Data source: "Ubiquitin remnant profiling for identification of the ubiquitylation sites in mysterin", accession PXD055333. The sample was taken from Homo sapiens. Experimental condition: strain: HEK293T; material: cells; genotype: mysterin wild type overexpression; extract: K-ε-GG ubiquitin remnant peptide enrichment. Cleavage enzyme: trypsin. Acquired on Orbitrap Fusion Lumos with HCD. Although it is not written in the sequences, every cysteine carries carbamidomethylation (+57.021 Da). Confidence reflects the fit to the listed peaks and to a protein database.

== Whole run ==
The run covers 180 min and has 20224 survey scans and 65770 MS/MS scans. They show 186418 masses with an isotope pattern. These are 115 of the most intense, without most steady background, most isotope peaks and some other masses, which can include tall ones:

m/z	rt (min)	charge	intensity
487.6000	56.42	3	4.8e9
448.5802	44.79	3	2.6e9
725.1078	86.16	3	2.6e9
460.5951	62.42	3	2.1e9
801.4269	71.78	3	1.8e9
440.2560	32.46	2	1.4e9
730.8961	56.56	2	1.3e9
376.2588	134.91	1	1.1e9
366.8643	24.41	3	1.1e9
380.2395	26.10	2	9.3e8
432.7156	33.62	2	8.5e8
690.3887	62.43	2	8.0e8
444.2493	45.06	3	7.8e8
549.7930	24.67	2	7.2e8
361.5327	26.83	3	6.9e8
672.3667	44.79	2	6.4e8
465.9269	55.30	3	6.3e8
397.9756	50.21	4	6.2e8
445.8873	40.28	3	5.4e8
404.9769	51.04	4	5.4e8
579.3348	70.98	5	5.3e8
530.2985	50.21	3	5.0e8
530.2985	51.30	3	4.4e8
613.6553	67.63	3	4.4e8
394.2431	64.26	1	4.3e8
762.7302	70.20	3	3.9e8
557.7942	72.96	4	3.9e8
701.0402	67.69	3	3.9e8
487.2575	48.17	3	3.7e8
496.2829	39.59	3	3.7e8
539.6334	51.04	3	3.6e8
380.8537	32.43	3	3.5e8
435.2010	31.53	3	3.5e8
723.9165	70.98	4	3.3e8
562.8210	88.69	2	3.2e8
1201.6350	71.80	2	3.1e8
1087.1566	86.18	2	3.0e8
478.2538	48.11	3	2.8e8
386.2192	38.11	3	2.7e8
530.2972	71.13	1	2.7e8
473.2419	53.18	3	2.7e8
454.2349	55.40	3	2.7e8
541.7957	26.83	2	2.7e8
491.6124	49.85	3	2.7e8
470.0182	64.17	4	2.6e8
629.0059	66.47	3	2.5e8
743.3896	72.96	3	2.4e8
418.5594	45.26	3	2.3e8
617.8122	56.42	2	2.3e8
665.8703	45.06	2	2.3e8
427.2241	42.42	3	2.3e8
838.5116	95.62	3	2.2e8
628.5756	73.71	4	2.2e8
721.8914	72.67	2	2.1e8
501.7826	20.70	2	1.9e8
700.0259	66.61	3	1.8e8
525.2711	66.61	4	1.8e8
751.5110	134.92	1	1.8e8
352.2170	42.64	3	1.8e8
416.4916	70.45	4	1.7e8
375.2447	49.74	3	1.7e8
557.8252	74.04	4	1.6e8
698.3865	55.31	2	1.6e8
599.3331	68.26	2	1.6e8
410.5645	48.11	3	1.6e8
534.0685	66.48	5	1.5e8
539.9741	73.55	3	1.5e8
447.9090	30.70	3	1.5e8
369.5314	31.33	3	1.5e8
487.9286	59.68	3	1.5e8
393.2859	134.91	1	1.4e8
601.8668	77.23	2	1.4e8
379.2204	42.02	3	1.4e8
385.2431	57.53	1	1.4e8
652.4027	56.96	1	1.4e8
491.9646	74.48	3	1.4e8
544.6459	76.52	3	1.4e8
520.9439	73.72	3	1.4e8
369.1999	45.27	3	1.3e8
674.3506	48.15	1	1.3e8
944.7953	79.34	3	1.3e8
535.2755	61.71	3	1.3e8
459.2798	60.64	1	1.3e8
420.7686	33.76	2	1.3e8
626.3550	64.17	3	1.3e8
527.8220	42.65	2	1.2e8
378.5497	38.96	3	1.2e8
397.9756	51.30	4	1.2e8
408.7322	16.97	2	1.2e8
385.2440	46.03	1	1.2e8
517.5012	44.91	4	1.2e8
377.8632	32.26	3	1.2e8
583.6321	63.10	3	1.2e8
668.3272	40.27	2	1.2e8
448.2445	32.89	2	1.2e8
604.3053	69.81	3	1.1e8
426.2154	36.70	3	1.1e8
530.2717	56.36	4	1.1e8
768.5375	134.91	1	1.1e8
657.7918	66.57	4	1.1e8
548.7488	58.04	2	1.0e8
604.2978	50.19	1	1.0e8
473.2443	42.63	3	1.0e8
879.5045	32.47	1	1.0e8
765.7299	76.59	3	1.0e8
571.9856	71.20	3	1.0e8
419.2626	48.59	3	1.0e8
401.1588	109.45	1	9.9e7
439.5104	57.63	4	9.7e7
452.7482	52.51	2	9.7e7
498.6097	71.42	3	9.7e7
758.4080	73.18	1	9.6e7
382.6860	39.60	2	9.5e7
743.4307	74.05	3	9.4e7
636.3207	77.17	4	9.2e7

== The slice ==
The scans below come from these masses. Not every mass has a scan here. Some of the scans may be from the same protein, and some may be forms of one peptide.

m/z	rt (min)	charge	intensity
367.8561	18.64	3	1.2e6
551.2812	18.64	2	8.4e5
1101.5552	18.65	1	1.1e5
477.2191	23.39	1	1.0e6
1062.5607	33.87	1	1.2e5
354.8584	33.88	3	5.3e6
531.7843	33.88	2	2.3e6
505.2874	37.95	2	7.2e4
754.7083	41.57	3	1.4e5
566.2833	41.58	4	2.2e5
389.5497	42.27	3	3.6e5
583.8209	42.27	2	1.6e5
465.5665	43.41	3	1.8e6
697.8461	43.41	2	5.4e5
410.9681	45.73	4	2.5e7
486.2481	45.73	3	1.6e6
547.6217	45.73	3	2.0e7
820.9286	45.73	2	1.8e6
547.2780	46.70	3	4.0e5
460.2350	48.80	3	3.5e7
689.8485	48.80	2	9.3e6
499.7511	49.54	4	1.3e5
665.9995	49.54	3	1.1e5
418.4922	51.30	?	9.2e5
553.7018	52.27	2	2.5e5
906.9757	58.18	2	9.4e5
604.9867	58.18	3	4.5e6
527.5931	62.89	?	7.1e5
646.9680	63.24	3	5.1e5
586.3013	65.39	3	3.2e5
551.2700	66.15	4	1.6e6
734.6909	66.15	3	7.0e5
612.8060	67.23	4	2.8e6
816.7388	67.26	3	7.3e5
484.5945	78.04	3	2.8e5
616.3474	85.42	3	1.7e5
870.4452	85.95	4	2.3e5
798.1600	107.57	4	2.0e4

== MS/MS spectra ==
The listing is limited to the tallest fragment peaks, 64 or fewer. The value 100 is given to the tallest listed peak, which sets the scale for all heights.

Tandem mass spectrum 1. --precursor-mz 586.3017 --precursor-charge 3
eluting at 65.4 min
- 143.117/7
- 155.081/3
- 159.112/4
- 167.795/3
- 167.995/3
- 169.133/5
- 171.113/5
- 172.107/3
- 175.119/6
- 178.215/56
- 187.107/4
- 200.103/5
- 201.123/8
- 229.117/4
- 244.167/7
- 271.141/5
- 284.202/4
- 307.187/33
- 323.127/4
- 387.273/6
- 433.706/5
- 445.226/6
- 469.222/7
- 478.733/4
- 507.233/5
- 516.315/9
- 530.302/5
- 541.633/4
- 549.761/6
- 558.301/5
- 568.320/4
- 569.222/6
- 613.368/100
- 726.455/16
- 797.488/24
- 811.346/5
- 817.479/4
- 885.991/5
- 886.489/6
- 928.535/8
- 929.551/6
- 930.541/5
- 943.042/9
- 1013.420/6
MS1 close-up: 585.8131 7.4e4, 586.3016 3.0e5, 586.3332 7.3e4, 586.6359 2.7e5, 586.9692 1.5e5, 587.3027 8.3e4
Best match: QAEEEK[GG]MALPELVR
Assignment confidence: 99%
Next best: none
Protein: Ubiquitin carboxyl-terminal hydrolase 5 (USP5, P45974)
Annotation:
| m/z | ion |
|---|---|
| 613.368 | y_5 |
| 307.187 | y_5++ |
| 797.488 | y_7 |
| 726.455 | y_6 |
| 516.315 | y_4 |
| 928.535 | y_8 |
| 387.273 | y_3 |
| 569.222 | b_5-H2O |
| 175.119 | y_1 |
| 445.226 | internal K[GG]MA |
| 200.103 | b_2 |
| 172.107 | a_2 |

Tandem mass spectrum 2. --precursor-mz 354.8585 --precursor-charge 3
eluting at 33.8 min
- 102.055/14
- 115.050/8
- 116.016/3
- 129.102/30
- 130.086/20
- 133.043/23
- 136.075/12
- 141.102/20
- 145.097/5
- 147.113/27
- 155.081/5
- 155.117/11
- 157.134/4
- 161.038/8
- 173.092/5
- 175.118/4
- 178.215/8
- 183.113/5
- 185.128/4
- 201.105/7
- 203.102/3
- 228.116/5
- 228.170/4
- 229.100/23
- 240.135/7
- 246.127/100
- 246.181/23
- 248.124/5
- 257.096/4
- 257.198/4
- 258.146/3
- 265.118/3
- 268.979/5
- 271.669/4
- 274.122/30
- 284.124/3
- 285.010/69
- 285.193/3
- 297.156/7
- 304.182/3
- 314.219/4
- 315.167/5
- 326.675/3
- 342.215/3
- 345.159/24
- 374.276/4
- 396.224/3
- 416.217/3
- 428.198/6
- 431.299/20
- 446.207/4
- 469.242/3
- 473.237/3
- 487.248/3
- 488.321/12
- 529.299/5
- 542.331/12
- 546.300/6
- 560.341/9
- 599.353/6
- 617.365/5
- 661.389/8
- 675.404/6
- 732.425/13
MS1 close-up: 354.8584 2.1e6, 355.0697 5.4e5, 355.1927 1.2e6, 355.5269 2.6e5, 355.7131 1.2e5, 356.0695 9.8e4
Best match: CLATEK[GG]VK
Assignment confidence: 99%
Next best: none
Protein: Ubiquitin carboxyl-terminal hydrolase 5 (USP5, P45974)
Annotation:
| m/z | ion |
|---|---|
| 246.127 | a_2 |
| 129.102 | y_1-H2O |
| 274.122 | b_2 |
| 147.113 | y_1 |
| 345.159 | b_3 |
| 246.181 | y_2 |
| 133.043 | a_1 |
| 130.086 | y_1-NH3 |
| 102.055 | imm E |
| 488.321 | y_3 |
| 428.198 | b_4-H2O |
| 599.353 | y_4-H2O |
| 617.365 | y_4 |
| 145.097 | internal AT-CO |
| 155.081 | internal AT-H2O |
| 173.092 | internal AT |
| 314.219 | internal K[GG]V-CO |
| 446.207 | b_4 |
| 228.170 | y_2-H2O |
| 185.128 | internal LA |
| 157.134 | internal LA-CO |
| 342.215 | internal K[GG]V |
| 473.237 | internal TEK[GG] |

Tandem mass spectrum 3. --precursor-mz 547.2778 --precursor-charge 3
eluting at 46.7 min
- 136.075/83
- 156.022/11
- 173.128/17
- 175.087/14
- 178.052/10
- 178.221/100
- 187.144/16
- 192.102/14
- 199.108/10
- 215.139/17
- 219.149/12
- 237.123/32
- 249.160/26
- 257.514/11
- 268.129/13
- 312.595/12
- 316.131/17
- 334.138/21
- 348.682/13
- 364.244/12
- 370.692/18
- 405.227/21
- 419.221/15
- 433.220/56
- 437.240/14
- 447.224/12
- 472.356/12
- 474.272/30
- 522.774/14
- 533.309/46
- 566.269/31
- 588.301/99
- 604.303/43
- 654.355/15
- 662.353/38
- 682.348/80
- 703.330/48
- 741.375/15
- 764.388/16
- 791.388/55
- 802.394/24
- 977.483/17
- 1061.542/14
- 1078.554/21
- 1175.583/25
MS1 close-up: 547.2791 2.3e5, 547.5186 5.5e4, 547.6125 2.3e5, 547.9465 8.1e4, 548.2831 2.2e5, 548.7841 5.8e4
Best match: YTSIPTSVEESGKK[GG]
Assignment confidence: 50%
Next best: YTSIPTSVEESGK[GG]K 40%
The site of the modification is ambiguous.
Protein: Fanconi anemia group I protein (FANCI, Q9NVI1)
Annotation under the best match:
| m/z | ion |
|---|---|
| 588.301 | y_10++ |
| 136.075 | imm Y |
| 791.388 | y_6 |
| 533.309 | y_4 |
| 662.353 | y_5 |
| 237.123 | a_2 |
| 1175.583 | y_10 |
| 334.138 | b_3-H2O |
| 1078.554 | y_9 |
| 977.483 | y_8 |
| 447.224 | b_4-H2O |

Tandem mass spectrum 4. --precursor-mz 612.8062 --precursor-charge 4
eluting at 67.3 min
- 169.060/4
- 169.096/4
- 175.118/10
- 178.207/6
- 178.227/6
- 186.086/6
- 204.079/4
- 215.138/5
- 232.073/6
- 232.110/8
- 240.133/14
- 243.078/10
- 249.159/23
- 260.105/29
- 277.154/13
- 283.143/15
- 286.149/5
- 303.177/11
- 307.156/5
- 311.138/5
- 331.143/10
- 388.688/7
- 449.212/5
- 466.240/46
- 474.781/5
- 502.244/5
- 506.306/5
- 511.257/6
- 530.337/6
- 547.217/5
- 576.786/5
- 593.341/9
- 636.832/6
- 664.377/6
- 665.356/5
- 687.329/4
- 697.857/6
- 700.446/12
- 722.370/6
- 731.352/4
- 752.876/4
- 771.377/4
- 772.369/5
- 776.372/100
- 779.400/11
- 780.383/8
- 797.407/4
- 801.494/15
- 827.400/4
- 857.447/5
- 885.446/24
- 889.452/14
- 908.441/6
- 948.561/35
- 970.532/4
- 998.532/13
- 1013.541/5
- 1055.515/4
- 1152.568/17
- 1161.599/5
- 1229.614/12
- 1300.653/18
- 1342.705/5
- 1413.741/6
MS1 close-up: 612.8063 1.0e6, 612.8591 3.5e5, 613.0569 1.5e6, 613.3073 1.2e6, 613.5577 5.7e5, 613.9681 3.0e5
Best match: VCASEKPPK[GG]DLGYIYFYQR
Assignment confidence: 80%
Next best: VCASEK[GG]PPKDLGYIYFYQR 15%
The site of the modification is ambiguous.
Protein: Ubiquitin carboxyl-terminal hydrolase 5 (USP5, P45974)
Annotation under the best match:
| m/z | ion |
|---|---|
| 776.372 | y_5 |
| 466.240 | y_3 |
| 260.105 | b_2 |
| 249.159 | internal YI-CO |
| 283.143 | internal YF-CO |
| 889.452 | y_6 |
| 277.154 | internal YI |
| 303.177 | y_2 |
| 175.118 | y_1 |
| 331.143 | b_3 |
| 232.110 | a_2 |
| 780.383 | b_13++ |
| 388.688 | y_5++ |
| 232.073 | internal CA |
| 307.156 | y_4++ |
| 772.369 | b_7 |
| 665.356 | internal PPK[GG]DL |
| 311.138 | internal YF |
| 449.212 | y_3-NH3 |
| 547.217 | b_5 |
| 286.149 | y_2-NH3 |
| 771.377 | b_13-H2O++ |
| 204.079 | internal CA-CO |

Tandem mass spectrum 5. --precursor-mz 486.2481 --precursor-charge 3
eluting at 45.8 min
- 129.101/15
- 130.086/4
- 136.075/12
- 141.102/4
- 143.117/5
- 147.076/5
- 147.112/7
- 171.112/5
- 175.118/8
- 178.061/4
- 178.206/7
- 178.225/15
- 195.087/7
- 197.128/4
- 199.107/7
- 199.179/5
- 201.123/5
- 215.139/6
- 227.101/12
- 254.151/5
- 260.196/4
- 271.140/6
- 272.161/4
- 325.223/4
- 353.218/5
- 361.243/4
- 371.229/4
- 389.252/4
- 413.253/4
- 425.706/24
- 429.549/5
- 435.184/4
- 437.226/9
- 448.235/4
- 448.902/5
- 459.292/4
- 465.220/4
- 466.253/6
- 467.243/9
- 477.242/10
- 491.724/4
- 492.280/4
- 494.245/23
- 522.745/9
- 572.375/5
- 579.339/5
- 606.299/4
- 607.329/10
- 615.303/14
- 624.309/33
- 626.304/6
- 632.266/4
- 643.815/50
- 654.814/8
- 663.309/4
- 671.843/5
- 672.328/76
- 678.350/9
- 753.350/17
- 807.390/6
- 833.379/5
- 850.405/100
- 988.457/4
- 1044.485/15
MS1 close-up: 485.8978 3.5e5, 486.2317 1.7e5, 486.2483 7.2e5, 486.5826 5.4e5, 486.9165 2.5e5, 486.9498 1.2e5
Best match: IGK[GG]GHPEFSTNR
Assignment confidence: 99%
Next best: none
Protein: Ubiquitin carboxyl-terminal hydrolase 5 (USP5, P45974)
Annotation:
| m/z | ion |
|---|---|
| 850.405 | y_7 |
| 672.328 | y_11++ |
| 643.815 | y_10++ |
| 624.309 | y_5 |
| 425.706 | y_7++ |
| 494.245 | internal GK[GG]GH |
| 753.350 | y_6 |
| 1044.485 | y_9 |
| 227.101 | internal PE |
| 607.329 | b_5 |
| 477.242 | y_4 |
| 437.226 | internal K[GG]GH |
| 522.745 | y_9++ |
| 175.118 | y_1 |
| 195.087 | internal GH |
| 199.107 | internal PE-CO |
| 143.117 | a_2 |
| 833.379 | y_7-NH3 |
| 579.339 | a_5 |
| 429.549 | y_10+++ |
| 171.112 | b_2 |
| 413.253 | b_3 |
| 606.299 | y_5-H2O |

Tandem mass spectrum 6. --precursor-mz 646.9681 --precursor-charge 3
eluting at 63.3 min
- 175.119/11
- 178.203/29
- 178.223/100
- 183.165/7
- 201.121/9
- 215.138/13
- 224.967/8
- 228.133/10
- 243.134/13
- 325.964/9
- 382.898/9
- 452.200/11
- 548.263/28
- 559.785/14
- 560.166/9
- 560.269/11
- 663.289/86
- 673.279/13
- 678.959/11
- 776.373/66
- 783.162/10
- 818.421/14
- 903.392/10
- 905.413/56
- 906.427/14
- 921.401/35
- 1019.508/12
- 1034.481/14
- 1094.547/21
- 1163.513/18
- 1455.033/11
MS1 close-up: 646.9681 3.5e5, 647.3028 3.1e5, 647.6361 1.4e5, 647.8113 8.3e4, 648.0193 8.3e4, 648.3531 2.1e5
Best match: TDK[GG]TMTELEIDMNQR
Assignment confidence: 99%
Next best: none
Protein: Ubiquitin carboxyl-terminal hydrolase 5 (USP5, P45974)
Annotation:
| m/z | ion |
|---|---|
| 663.289 | y_5 |
| 776.373 | y_6 |
| 905.413 | y_7 |
| 921.401 | b_7 |
| 548.263 | y_4 |
| 1163.513 | b_9 |
| 1034.481 | b_8 |
| 243.134 | internal EL |
| 215.138 | internal EL-CO |
| 175.119 | y_1 |
| 452.200 | b_7-H2O++ |
| 560.269 | b_4 |
| 903.392 | b_7-H2O |

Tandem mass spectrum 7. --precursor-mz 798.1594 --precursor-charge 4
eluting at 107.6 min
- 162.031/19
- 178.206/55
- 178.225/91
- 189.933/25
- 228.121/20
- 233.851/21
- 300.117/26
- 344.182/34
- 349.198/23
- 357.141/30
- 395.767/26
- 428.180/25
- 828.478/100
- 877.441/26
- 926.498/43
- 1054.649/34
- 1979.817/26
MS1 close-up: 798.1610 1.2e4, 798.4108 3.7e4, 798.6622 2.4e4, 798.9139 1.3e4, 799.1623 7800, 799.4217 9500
Best match: [Acetyl]-GEAGAGAGASGGPEASPEAEVVK[GG]LLPFLAPGAR
Assignment confidence: 60%
Next best: other 40%
Protein: Protein HGH1 homolog (HGH1, Q9BTY7), if the peptide is right
Annotation:
| m/z | ion |
|---|---|
| 828.478 | y_8 |
| 1054.649 | y_10 |
| 357.141 | b_4 |
| 300.117 | b_3 |
| 428.180 | b_5 |

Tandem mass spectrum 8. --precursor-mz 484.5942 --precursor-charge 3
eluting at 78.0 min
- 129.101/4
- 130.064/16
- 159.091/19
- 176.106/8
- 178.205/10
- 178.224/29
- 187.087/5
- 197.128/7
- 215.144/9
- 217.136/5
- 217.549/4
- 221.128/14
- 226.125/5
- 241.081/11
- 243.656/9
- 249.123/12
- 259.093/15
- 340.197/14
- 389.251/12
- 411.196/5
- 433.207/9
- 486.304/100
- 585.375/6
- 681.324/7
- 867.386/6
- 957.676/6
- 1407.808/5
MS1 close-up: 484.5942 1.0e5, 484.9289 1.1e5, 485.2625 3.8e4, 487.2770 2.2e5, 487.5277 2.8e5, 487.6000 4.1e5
Best match: FTFGLDWVPK[GG]K
Assignment confidence: 95%
Next best: none
Protein: Ubiquitin carboxyl-terminal hydrolase 5 (USP5, P45974) (or a close relative)
Annotation:
| m/z | ion |
|---|---|
| 486.304 | y_3 |
| 159.091 | imm W |
| 221.128 | a_2 |
| 340.197 | internal PK[GG] |
| 389.251 | y_2 |
| 249.123 | b_2 |
| 243.656 | y_3++ |
| 433.207 | internal FGLD |
| 197.128 | internal VP |
| 681.324 | b_6 |
| 585.375 | y_4 |
| 129.101 | y_1-H2O |

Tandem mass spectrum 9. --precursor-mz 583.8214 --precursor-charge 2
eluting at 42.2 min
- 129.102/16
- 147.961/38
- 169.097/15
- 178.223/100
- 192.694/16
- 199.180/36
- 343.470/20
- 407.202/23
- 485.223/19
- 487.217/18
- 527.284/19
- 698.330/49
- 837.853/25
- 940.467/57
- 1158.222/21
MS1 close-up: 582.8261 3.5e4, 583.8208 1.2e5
Best match: ILK[GG]YQTMR
Assignment confidence: 99%
Next best: none
Protein: Centrosomal protein of 78 kDa (CEP78, Q5JTW2)
Annotation:
| m/z | ion |
|---|---|
| 940.467 | y_6 |
| 698.330 | y_5 |
| 199.180 | a_2 |
| 407.202 | y_3 |
| 527.284 | y_7++ |

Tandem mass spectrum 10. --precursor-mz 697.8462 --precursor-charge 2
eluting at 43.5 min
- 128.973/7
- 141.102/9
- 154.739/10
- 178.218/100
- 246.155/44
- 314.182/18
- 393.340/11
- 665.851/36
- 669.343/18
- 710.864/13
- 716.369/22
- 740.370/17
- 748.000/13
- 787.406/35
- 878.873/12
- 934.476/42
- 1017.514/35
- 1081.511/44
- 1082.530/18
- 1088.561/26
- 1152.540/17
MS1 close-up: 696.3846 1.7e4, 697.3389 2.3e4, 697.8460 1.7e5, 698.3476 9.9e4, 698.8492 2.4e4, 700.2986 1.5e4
Best match: K[GG]AM[Oxidation]FANQLDAR
Assignment confidence: 99%
Next best: none
Protein: Fanconi anemia group I protein (FANCI, Q9NVI1)
Annotation:
| m/z | ion |
|---|---|
| 246.155 | y_2 |
| 1081.511 | y_9 |
| 934.476 | y_8 |
| 665.851 | precursor-CH4SO++ |
| 1017.514 | y_9-CH4SO |
| 787.406 | y_7 |
| 716.369 | y_6 |
| 314.182 | b_2 |
| 1152.540 | y_10 |

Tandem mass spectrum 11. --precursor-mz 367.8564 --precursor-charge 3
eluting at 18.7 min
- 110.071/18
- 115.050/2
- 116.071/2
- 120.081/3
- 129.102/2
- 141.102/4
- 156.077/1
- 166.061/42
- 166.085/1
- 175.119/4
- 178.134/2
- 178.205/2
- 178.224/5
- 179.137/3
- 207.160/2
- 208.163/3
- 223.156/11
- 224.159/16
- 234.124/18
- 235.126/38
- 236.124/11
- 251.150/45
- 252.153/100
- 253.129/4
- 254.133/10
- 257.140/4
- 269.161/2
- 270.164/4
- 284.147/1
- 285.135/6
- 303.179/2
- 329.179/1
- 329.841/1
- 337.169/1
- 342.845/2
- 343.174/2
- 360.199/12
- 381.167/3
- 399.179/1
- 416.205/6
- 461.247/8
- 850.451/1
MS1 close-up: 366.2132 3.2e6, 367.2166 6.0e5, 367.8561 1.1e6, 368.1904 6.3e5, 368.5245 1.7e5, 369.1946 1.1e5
Best match: HFNK[GG]TGQR
Assignment confidence: 99%
Next best: none
Protein: Ubiquitin carboxyl-terminal hydrolase 5 (USP5, P45974)
Annotation:
| m/z | ion |
|---|---|
| 110.071 | imm H |
| 360.199 | y_3 |
| 461.247 | y_4 |
| 285.135 | b_2 |
| 175.119 | y_1 |
| 257.140 | a_2 |
| 381.167 | b_3-H2O |
| 120.081 | imm F |
| 343.174 | y_3-NH3 |
| 303.179 | y_2 |
| 399.179 | b_3 |

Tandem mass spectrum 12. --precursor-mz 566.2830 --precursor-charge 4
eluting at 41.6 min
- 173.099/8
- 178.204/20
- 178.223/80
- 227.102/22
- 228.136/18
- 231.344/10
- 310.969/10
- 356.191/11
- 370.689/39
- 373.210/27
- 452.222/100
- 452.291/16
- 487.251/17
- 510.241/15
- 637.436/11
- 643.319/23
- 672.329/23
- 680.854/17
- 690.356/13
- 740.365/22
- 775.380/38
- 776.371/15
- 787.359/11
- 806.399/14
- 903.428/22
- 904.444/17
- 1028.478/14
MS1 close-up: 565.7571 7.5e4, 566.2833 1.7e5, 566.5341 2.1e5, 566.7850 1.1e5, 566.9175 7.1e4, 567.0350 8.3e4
Best match: VQQLK[GG]ETGHVSGPDGQNPEK
Assignment confidence: 90%
Next best: none
Protein: Fanconi anemia group I protein (FANCI, Q9NVI1)
Annotation:
| m/z | ion |
|---|---|
| 373.210 | y_3 |
| 672.329 | y_6 |
| 228.136 | b_2 |
| 487.251 | y_4 |
| 680.854 | b_12-H2O++ |
| 776.371 | y_15++ |
| 1028.478 | y_10 |
| 787.359 | y_7 |
| 356.191 | b_3 |

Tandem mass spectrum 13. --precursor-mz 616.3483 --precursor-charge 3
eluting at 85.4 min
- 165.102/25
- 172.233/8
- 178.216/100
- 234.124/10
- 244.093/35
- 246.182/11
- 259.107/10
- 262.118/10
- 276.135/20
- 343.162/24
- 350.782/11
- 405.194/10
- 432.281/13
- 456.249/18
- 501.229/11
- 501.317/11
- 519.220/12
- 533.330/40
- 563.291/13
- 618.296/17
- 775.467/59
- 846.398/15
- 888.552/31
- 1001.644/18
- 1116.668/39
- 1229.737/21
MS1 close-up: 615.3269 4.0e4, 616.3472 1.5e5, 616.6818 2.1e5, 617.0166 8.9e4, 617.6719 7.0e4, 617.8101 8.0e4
Best match: FQDQVLDLLK[GG]TSVVK
Assignment confidence: 99%
Next best: none
Protein: Fanconi anemia group I protein (FANCI, Q9NVI1)
Annotation:
| m/z | ion |
|---|---|
| 775.467 | y_6 |
| 533.330 | y_5 |
| 1116.668 | y_9 |
| 244.093 | internal QD |
| 888.552 | y_7 |
| 343.162 | internal DQV |
| 1229.737 | y_10 |
| 276.135 | b_2 |
| 456.249 | internal DQVL |
| 1001.644 | y_8 |
| 618.296 | b_5 |
| 846.398 | b_7 |
| 432.281 | y_4 |
| 519.220 | b_4 |
| 501.317 | y_8++ |
| 246.182 | y_2 |
| 259.107 | b_2-NH3 |

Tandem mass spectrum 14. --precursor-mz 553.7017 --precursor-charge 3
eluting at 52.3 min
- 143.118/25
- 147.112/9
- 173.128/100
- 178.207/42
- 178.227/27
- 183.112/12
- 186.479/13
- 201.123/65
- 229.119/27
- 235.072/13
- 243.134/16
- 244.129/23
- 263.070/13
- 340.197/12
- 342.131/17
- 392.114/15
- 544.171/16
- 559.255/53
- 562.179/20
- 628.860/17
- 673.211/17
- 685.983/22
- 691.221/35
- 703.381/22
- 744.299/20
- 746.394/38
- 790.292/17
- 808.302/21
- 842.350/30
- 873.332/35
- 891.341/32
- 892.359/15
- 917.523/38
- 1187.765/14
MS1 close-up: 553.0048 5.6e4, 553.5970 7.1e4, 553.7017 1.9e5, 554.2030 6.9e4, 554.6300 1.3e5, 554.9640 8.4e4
Best match: unidentified

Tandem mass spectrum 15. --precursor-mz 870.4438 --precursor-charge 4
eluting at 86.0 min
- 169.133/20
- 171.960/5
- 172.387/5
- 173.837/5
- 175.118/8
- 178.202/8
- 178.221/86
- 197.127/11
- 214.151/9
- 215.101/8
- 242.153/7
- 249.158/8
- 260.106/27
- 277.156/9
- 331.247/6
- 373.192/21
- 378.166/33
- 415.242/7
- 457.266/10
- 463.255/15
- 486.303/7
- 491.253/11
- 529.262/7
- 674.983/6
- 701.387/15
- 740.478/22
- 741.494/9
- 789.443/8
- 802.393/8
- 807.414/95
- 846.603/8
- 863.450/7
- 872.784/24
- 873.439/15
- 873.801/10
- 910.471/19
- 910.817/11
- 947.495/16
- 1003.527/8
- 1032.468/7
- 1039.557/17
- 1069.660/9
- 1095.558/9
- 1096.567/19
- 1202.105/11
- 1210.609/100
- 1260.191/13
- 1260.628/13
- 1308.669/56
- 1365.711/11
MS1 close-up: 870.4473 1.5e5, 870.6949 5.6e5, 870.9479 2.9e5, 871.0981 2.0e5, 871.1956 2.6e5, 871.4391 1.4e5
Best match: VDYIMQLPVPMDAALNKEELLEYEEK[GG]KR
Assignment confidence: 40%
Next best: VDYIMQLPVPMDAALNKEELLEYEEKK[GG]R 30%; VDYIMQLPVPMDAALNK[GG]EELLEYEEKKR 20%
The site of the modification is ambiguous.
Protein: Ubiquitin carboxyl-terminal hydrolase 5 (USP5, P45974)
Annotation under the best match:
| m/z | ion |
|---|---|
| 1210.609 | y_19++ |
| 807.414 | y_19+++ |
| 1308.669 | y_21++ |
| 378.166 | b_3 |
| 260.106 | internal MQ |
| 872.784 | y_21+++ |
| 373.192 | internal IMQ |
| 169.133 | internal PV-CO |
| 910.471 | y_22+++ |
| 1096.567 | y_17++ |
| 463.255 | a_4 |
| 1202.105 | y_19-NH3++ |
| 197.127 | internal PV |
| 491.253 | b_4 |
| 277.156 | internal YI |
| 1095.558 | y_7 |
| 215.101 | b_2 |
| 175.118 | y_1 |
| 249.158 | internal YI-CO |
| 1003.527 | y_15++ |
| 863.450 | b_7 |

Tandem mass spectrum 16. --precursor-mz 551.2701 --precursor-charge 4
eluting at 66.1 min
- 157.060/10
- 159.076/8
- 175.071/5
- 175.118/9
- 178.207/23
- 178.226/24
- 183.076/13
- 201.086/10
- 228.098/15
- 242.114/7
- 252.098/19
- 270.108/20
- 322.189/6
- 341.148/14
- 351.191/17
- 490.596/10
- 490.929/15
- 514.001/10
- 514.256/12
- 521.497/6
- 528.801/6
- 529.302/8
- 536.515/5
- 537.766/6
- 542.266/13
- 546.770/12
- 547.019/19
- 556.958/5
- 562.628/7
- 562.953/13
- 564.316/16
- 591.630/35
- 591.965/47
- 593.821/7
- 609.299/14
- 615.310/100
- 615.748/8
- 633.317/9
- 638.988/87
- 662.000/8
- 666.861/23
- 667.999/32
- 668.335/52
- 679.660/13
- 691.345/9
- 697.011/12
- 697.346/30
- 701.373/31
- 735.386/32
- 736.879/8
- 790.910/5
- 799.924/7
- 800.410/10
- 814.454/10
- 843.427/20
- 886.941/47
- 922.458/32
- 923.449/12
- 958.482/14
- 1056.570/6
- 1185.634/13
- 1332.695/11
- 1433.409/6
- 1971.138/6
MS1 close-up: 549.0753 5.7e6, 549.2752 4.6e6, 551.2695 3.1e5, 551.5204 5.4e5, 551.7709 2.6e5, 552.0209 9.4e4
Best match: [Acetyl]-ASSAASSEHFEK[GG]LHEIFR
Assignment confidence: 99%
Next best: none
Protein: Vesicle transport through interaction with t-SNAREs homolog 1B (VTI1B, Q9UEU0)
Annotation:
| m/z | ion |
|---|---|
| 615.310 | y_14+++ |
| 638.988 | y_15+++ |
| 668.335 | y_16+++ M+1 |
| 886.941 | y_13++ |
| 591.965 | y_13+++ M+1 |
| 591.630 | y_13+++ |
| 922.458 | y_14++ |
| 667.999 | y_16+++ |
| 735.386 | y_10++ |
| 701.373 | y_5 |
| 666.861 | y_9++ |
| 843.427 | y_12++ |
| 270.108 | b_3-H2O |
| 547.019 | precursor-NH3++++ |
| 351.191 | y_5++ |
| 564.316 | y_4 |
| 490.929 | y_10+++ M+1 |
| 341.148 | b_4-H2O |
| 1185.634 | y_8 |
| 183.076 | b_2-H2O |
| 546.770 | precursor-H2O++++ |
| 697.011 | y_17+++ |
| 1332.695 | y_9 |
| 157.060 | internal SS-H2O |
| 490.596 | y_10+++ |
| 814.454 | y_6 |
| 201.086 | b_2 |
| 175.118 | y_1 |
| 159.076 | internal SA |
| 528.801 | y_7++ |
| 322.189 | y_2 |
| 175.071 | internal SS |
| 790.910 | y_11-H2O++ |

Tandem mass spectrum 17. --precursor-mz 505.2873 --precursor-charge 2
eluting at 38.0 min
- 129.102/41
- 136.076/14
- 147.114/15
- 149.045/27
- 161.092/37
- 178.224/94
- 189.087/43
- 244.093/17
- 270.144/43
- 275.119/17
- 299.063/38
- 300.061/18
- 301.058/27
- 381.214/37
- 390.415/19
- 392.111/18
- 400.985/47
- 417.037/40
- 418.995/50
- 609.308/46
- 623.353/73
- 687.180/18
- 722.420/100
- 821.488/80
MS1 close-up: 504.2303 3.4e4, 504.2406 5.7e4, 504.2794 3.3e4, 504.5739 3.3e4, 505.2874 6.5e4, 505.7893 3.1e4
Best match: TSVVK[GG]SFK
Assignment confidence: 99%
Next best: none
Protein: Fanconi anemia group I protein (FANCI, Q9NVI1)
Annotation:
| m/z | ion |
|---|---|
| 722.420 | y_5 |
| 821.488 | y_6 |
| 623.353 | y_4 |
| 189.087 | b_2 |
| 270.144 | b_3-H2O |
| 129.102 | y_1-H2O |
| 161.092 | a_2 |
| 381.214 | y_3 |
| 147.114 | y_1 |

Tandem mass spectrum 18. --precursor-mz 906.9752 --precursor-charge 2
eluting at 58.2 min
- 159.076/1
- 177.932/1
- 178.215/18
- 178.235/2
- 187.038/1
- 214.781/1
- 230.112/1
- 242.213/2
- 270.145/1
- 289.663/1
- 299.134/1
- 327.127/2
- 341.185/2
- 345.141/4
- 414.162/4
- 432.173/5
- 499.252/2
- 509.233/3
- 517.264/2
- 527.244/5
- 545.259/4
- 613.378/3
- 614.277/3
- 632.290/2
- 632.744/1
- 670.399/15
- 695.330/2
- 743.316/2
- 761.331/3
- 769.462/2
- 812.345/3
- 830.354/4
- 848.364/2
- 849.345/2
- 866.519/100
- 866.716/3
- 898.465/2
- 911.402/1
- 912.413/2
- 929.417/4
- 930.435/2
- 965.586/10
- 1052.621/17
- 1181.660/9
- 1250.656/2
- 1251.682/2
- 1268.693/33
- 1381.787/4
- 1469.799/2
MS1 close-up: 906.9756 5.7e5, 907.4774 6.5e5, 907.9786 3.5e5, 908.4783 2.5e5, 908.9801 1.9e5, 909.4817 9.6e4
Best match: SAADSISESVPVGPK[GG]VR
Assignment confidence: 99%
Next best: none
Protein: Ubiquitin carboxyl-terminal hydrolase 5 (USP5, P45974)
Annotation:
| m/z | ion |
|---|---|
| 866.519 | y_7 |
| 1268.693 | y_11 |
| 1052.621 | y_9 |
| 670.399 | y_5 |
| 965.586 | y_8 |
| 1181.660 | y_10 |
| 527.244 | b_6-H2O |
| 432.173 | b_5 |
| 1381.787 | y_12 |
| 414.162 | b_5-H2O |
| 830.354 | b_9-H2O |
| 929.417 | b_10-H2O |
| 545.259 | b_6 |
| 345.141 | b_4 |
| 614.277 | b_7-H2O |
| 613.378 | y_4 |
| 761.331 | b_8 |
| 632.290 | b_7 |
| 517.264 | a_6 |
| 848.364 | b_9 |
| 327.127 | b_4-H2O |
| 743.316 | b_8-H2O |
| 1251.682 | y_11-NH3 |
| 898.465 | precursor-NH3++ |
| 769.462 | y_6 |
| 230.112 | b_3 |
| 159.076 | b_2 |

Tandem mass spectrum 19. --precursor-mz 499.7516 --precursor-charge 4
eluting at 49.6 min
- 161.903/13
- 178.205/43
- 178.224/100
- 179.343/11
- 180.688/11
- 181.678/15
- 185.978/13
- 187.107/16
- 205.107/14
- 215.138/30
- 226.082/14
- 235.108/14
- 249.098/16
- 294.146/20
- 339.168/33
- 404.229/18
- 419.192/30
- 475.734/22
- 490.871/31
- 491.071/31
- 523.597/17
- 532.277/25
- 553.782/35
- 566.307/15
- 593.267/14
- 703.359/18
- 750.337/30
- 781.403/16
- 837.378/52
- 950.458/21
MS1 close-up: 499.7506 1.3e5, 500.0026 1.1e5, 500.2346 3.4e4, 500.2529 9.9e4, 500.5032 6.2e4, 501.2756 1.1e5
Best match: ENLAYGK[GG]GVLSGEECKK
Assignment confidence: 90%
Next best: none
Protein: Fanconi anemia group I protein (FANCI, Q9NVI1)
Annotation:
| m/z | ion |
|---|---|
| 837.378 | y_7 |
| 553.782 | y_10++ |
| 339.168 | b_3-H2O |
| 419.192 | y_7++ |
| 475.734 | y_8++ |
| 950.458 | y_8 |
| 703.359 | y_12++ |
| 523.597 | y_13+++ |
| 226.082 | b_2-H2O |

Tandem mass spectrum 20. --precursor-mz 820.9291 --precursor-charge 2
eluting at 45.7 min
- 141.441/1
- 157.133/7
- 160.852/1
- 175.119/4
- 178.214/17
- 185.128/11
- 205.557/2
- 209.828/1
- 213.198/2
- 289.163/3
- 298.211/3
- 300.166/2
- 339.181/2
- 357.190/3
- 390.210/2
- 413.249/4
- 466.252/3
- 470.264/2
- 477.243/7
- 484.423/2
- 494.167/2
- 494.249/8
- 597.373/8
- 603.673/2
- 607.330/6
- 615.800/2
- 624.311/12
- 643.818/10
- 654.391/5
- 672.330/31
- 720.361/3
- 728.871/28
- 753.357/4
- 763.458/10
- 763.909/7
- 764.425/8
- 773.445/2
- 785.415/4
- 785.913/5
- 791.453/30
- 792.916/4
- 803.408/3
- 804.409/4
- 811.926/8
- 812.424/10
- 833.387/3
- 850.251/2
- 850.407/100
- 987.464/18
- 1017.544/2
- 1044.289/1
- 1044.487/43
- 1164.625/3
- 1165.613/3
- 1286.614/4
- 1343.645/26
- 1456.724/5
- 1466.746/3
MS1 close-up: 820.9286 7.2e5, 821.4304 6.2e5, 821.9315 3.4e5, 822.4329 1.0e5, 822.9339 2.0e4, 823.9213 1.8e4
Relative to scan 5, this peptide measures about 184.12 Da heavier. The two peak together, so the shorter may have broken off the longer in the ion source. The peaks in common include scan 5's y_1, y_4, y_5, y_6, y_7, y_9, y_10++ and y_11++. Moved by the same mass: scan 5's b_3 to 597.373 (b_5 here), b_5 to 791.453 (b_7 here).
Best match: ALIGK[GG]GHPEFSTNR
Assignment confidence: 99%
Next best: none
Protein: Ubiquitin carboxyl-terminal hydrolase 5 (USP5, P45974)
Annotation:
| m/z | ion |
|---|---|
| 850.407 | y_7 |
| 1044.487 | y_9 |
| 672.330 | y_11++ |
| 791.453 | b_7 |
| 728.871 | y_12++ |
| 1343.645 | y_11 |
| 987.464 | y_8 |
| 624.311 | y_5 |
| 185.128 | b_2 |
| 812.424 | precursor-NH3++ |
| 643.818 | y_10++ |
| 763.458 | a_7 |
| 597.373 | b_5 |
| 811.926 | precursor-H2O++ |
| 494.249 | internal GK[GG]GH |
| 477.243 | y_4 |
| 157.133 | a_2 |
| 654.391 | b_6 |
| 785.913 | y_13++ M+1 |
| 1456.724 | y_12 |
| 175.119 | y_1 |
| 413.249 | internal IGK[GG] |
| 753.357 | y_6 |
| 785.415 | y_13++ |
| 1286.614 | y_10 |
| 833.387 | y_7-NH3 |
| 298.211 | b_3 |
| 1164.625 | b_10 |
| 289.163 | y_2 |
| 1466.746 | b_13 |
| 720.361 | y_12-NH3++ |
| 357.190 | internal GK[GG]G |
| 1017.544 | b_9 |
| 773.445 | b_7-H2O |
| 390.210 | y_3 |
| 300.166 | internal GK[GG] |

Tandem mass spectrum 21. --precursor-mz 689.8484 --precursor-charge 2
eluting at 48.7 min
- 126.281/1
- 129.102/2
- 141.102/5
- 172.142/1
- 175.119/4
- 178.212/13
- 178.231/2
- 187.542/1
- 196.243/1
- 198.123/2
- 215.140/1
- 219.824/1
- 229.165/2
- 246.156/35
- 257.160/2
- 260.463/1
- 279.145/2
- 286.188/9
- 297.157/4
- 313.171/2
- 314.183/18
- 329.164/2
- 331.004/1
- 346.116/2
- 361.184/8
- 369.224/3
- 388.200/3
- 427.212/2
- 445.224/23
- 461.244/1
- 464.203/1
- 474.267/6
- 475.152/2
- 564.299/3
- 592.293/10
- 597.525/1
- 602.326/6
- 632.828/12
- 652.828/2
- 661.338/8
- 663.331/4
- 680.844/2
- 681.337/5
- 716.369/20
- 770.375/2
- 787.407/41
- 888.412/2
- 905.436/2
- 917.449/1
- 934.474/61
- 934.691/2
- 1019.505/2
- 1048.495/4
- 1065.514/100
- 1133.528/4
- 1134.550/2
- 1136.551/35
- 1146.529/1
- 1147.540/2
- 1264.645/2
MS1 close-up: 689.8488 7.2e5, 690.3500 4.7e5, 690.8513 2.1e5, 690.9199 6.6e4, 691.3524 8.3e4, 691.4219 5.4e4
Compared with scan 10, this peptide measures about 16.00 Da lighter. Recurring here: that scan's b_2, y_2, y_6, y_7 and y_8. Shifted by that mass: scan 10's y_9 to 1065.514, y_10 to 1136.551.
Best match: K[GG]AMFANQLDAR
Assignment confidence: 99%
Next best: none
Protein: Fanconi anemia group I protein (FANCI, Q9NVI1)
Annotation:
| m/z | ion |
|---|---|
| 1065.514 | y_9 |
| 934.474 | y_8 |
| 787.407 | y_7 |
| 1136.551 | y_10 |
| 246.156 | y_2 |
| 445.224 | b_3 |
| 716.369 | y_6 |
| 314.183 | b_2 |
| 592.293 | b_4 |
| 286.188 | a_2 |
| 361.184 | y_3 |
| 602.326 | y_5 |
| 474.267 | y_4 |
| 681.337 | precursor-NH3++ |
| 175.119 | y_1 |
| 663.331 | b_5 |
| 1048.495 | y_9-NH3 |
| 297.157 | b_2-NH3 |
| 564.299 | a_4 |
| 770.375 | y_7-NH3 |
| 905.436 | b_7 |
| 888.412 | b_7-NH3 |
| 427.212 | b_3-H2O |
| 680.844 | precursor-H2O++ |
| 917.449 | y_8-NH3 |

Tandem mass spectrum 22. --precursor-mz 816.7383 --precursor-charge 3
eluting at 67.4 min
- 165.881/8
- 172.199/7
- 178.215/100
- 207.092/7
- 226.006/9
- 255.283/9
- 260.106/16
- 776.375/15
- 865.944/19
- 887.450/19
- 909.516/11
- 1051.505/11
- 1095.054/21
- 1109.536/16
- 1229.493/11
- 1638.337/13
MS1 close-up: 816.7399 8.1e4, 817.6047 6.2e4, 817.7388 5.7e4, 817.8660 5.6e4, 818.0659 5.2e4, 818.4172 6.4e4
Best match: VCASEKPPK[GG]DLGYIYFYQR
Assignment confidence: 60%
Next best: other 40%
Protein: Ubiquitin carboxyl-terminal hydrolase 5 (USP5, P45974), if the peptide is right
Annotation:
| m/z | ion |
|---|---|
| 1095.054 | y_17++ |
| 887.450 | y_13++ |
| 260.106 | b_2 |
| 1109.536 | y_8 |
| 776.375 | y_5 |

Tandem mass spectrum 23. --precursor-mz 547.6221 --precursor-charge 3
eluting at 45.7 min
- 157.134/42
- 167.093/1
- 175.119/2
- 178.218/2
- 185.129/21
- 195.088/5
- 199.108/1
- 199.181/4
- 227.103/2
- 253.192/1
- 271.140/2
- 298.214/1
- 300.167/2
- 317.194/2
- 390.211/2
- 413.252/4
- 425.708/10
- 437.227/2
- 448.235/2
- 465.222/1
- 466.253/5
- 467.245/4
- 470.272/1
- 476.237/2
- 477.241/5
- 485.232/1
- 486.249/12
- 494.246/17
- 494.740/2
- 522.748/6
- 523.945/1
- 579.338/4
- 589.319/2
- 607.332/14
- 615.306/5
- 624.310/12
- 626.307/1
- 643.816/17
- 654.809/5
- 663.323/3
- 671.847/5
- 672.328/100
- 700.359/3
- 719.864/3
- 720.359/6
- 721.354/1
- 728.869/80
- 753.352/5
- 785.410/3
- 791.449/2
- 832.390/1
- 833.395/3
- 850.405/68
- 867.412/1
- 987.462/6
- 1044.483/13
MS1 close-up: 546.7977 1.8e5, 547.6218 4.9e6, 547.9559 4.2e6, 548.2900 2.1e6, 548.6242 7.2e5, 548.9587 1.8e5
Same neutral mass as scan 20, at another charge and at about the same time. Recurring here: that scan's y_6, y_7, y_8, y_9, y_10++, y_11++, y_12++ and y_13++.
Best match: ALIGK[GG]GHPEFSTNR
Assignment confidence: 99%
Next best: none
Protein: Ubiquitin carboxyl-terminal hydrolase 5 (USP5, P45974)
Annotation:
| m/z | ion |
|---|---|
| 672.328 | y_11++ |
| 728.869 | y_12++ |
| 850.405 | y_7 |
| 157.134 | a_2 |
| 185.129 | b_2 |
| 643.816 | y_10++ |
| 494.246 | internal GK[GG]GH |
| 1044.483 | y_9 |
| 486.249 | y_12+++ |
| 624.310 | y_5 |
| 425.708 | y_7++ |
| 987.462 | y_8 |
| 720.359 | y_12-NH3++ |
| 522.748 | y_9++ |
| 477.241 | y_4 |
| 753.352 | y_6 |
| 195.088 | internal GH |
| 413.252 | internal IGK[GG] |
| 719.864 | y_12-H2O++ |
| 663.323 | y_11-H2O++ |
| 785.410 | y_13++ |
| 791.449 | b_7 |
| 300.167 | internal GK[GG] |
| 175.119 | y_1 |
| 437.227 | internal K[GG]GH |
| 227.103 | internal PE |
| 390.211 | y_3 |
| 485.232 | y_8-H2O++ |
| 199.108 | internal PE-CO |
| 167.093 | internal GH-CO |
| 832.390 | y_7-H2O |
| 523.945 | y_13+++ |
| 470.272 | internal IGK[GG]G |
| 298.214 | b_3 |

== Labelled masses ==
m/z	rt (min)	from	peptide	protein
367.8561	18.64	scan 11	HFNK[GG]TGQR	USP5
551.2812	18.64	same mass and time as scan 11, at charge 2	HFNK[GG]TGQR	USP5
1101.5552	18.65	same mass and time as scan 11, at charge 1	HFNK[GG]TGQR	USP5
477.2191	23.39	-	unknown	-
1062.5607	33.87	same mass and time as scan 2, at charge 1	CLATEK[GG]VK	USP5
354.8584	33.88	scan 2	CLATEK[GG]VK	USP5
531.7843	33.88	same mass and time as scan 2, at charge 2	CLATEK[GG]VK	USP5
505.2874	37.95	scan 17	TSVVK[GG]SFK	FANCI
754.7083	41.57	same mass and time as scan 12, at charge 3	VQQLK[GG]ETGHVSGPDGQNPEK	FANCI
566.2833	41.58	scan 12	VQQLK[GG]ETGHVSGPDGQNPEK	FANCI
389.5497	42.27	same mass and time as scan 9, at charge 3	ILK[GG]YQTMR	CEP78
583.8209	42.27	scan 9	ILK[GG]YQTMR	CEP78
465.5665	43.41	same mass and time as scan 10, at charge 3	K[GG]AM[Oxidation]FANQLDAR	FANCI
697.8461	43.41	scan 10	K[GG]AM[Oxidation]FANQLDAR	FANCI
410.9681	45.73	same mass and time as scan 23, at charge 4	ALIGK[GG]GHPEFSTNR	USP5
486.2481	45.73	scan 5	IGK[GG]GHPEFSTNR	USP5
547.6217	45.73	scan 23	ALIGK[GG]GHPEFSTNR	USP5
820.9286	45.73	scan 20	ALIGK[GG]GHPEFSTNR	USP5
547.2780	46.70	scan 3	YTSIPTSVEESGKK[GG] (site uncertain)	FANCI
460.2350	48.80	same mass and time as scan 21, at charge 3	K[GG]AMFANQLDAR	FANCI
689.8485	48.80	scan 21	K[GG]AMFANQLDAR	FANCI
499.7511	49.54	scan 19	ENLAYGK[GG]GVLSGEECKK	FANCI
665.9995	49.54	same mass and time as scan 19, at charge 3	ENLAYGK[GG]GVLSGEECKK	FANCI
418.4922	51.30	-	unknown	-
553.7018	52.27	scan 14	unknown	-
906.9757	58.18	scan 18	SAADSISESVPVGPK[GG]VR	USP5
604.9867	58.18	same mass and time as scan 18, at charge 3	SAADSISESVPVGPK[GG]VR	USP5
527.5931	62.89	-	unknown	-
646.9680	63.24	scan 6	TDK[GG]TMTELEIDMNQR	USP5
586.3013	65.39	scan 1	QAEEEK[GG]MALPELVR	USP5
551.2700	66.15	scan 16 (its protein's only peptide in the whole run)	[Acetyl]-ASSAASSEHFEK[GG]LHEIFR	VTI1B (rests on one peptide)
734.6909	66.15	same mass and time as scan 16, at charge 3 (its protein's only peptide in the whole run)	[Acetyl]-ASSAASSEHFEK[GG]LHEIFR	VTI1B (rests on one peptide)
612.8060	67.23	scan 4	VCASEKPPK[GG]DLGYIYFYQR (site uncertain)	USP5
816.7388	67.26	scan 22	VCASEKPPK[GG]DLGYIYFYQR (uncertain)	USP5, if the peptide is right
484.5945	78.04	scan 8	FTFGLDWVPK[GG]K	USP5 (or a close relative)
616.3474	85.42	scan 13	FQDQVLDLLK[GG]TSVVK	FANCI
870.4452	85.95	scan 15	VDYIMQLPVPMDAALNKEELLEYEEK[GG]KR (site uncertain)	USP5
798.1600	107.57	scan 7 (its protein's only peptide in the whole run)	[Acetyl]-GEAGAGAGASGGPEASPEAEVVK[GG]LLPFLAPGAR (uncertain)	HGH1, if the peptide is right (rests on one peptide)

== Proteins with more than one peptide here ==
- Scans 1, 2, 4, 5, 6, 8, 11, 15, 18, 20 and 23: 10 peptides of Ubiquitin carboxyl-terminal hydrolase 5 (USP5, P45974). These scans cover residues 61-68, 289-303, 419-432, 471-478, 483-524, 576-586, 779-795 and 837-855 of its 858 residues. 1 of the peptides could also come from a close relative. Scan 22 may belong here too.
- Scans 3, 10, 12, 13, 17, 19 and 21: 6 peptides of Fanconi anemia group I protein (FANCI, Q9NVI1). These scans cover residues 142-158, 322-339, 523-533, 850-869 and 885-898 of its 1328 residues.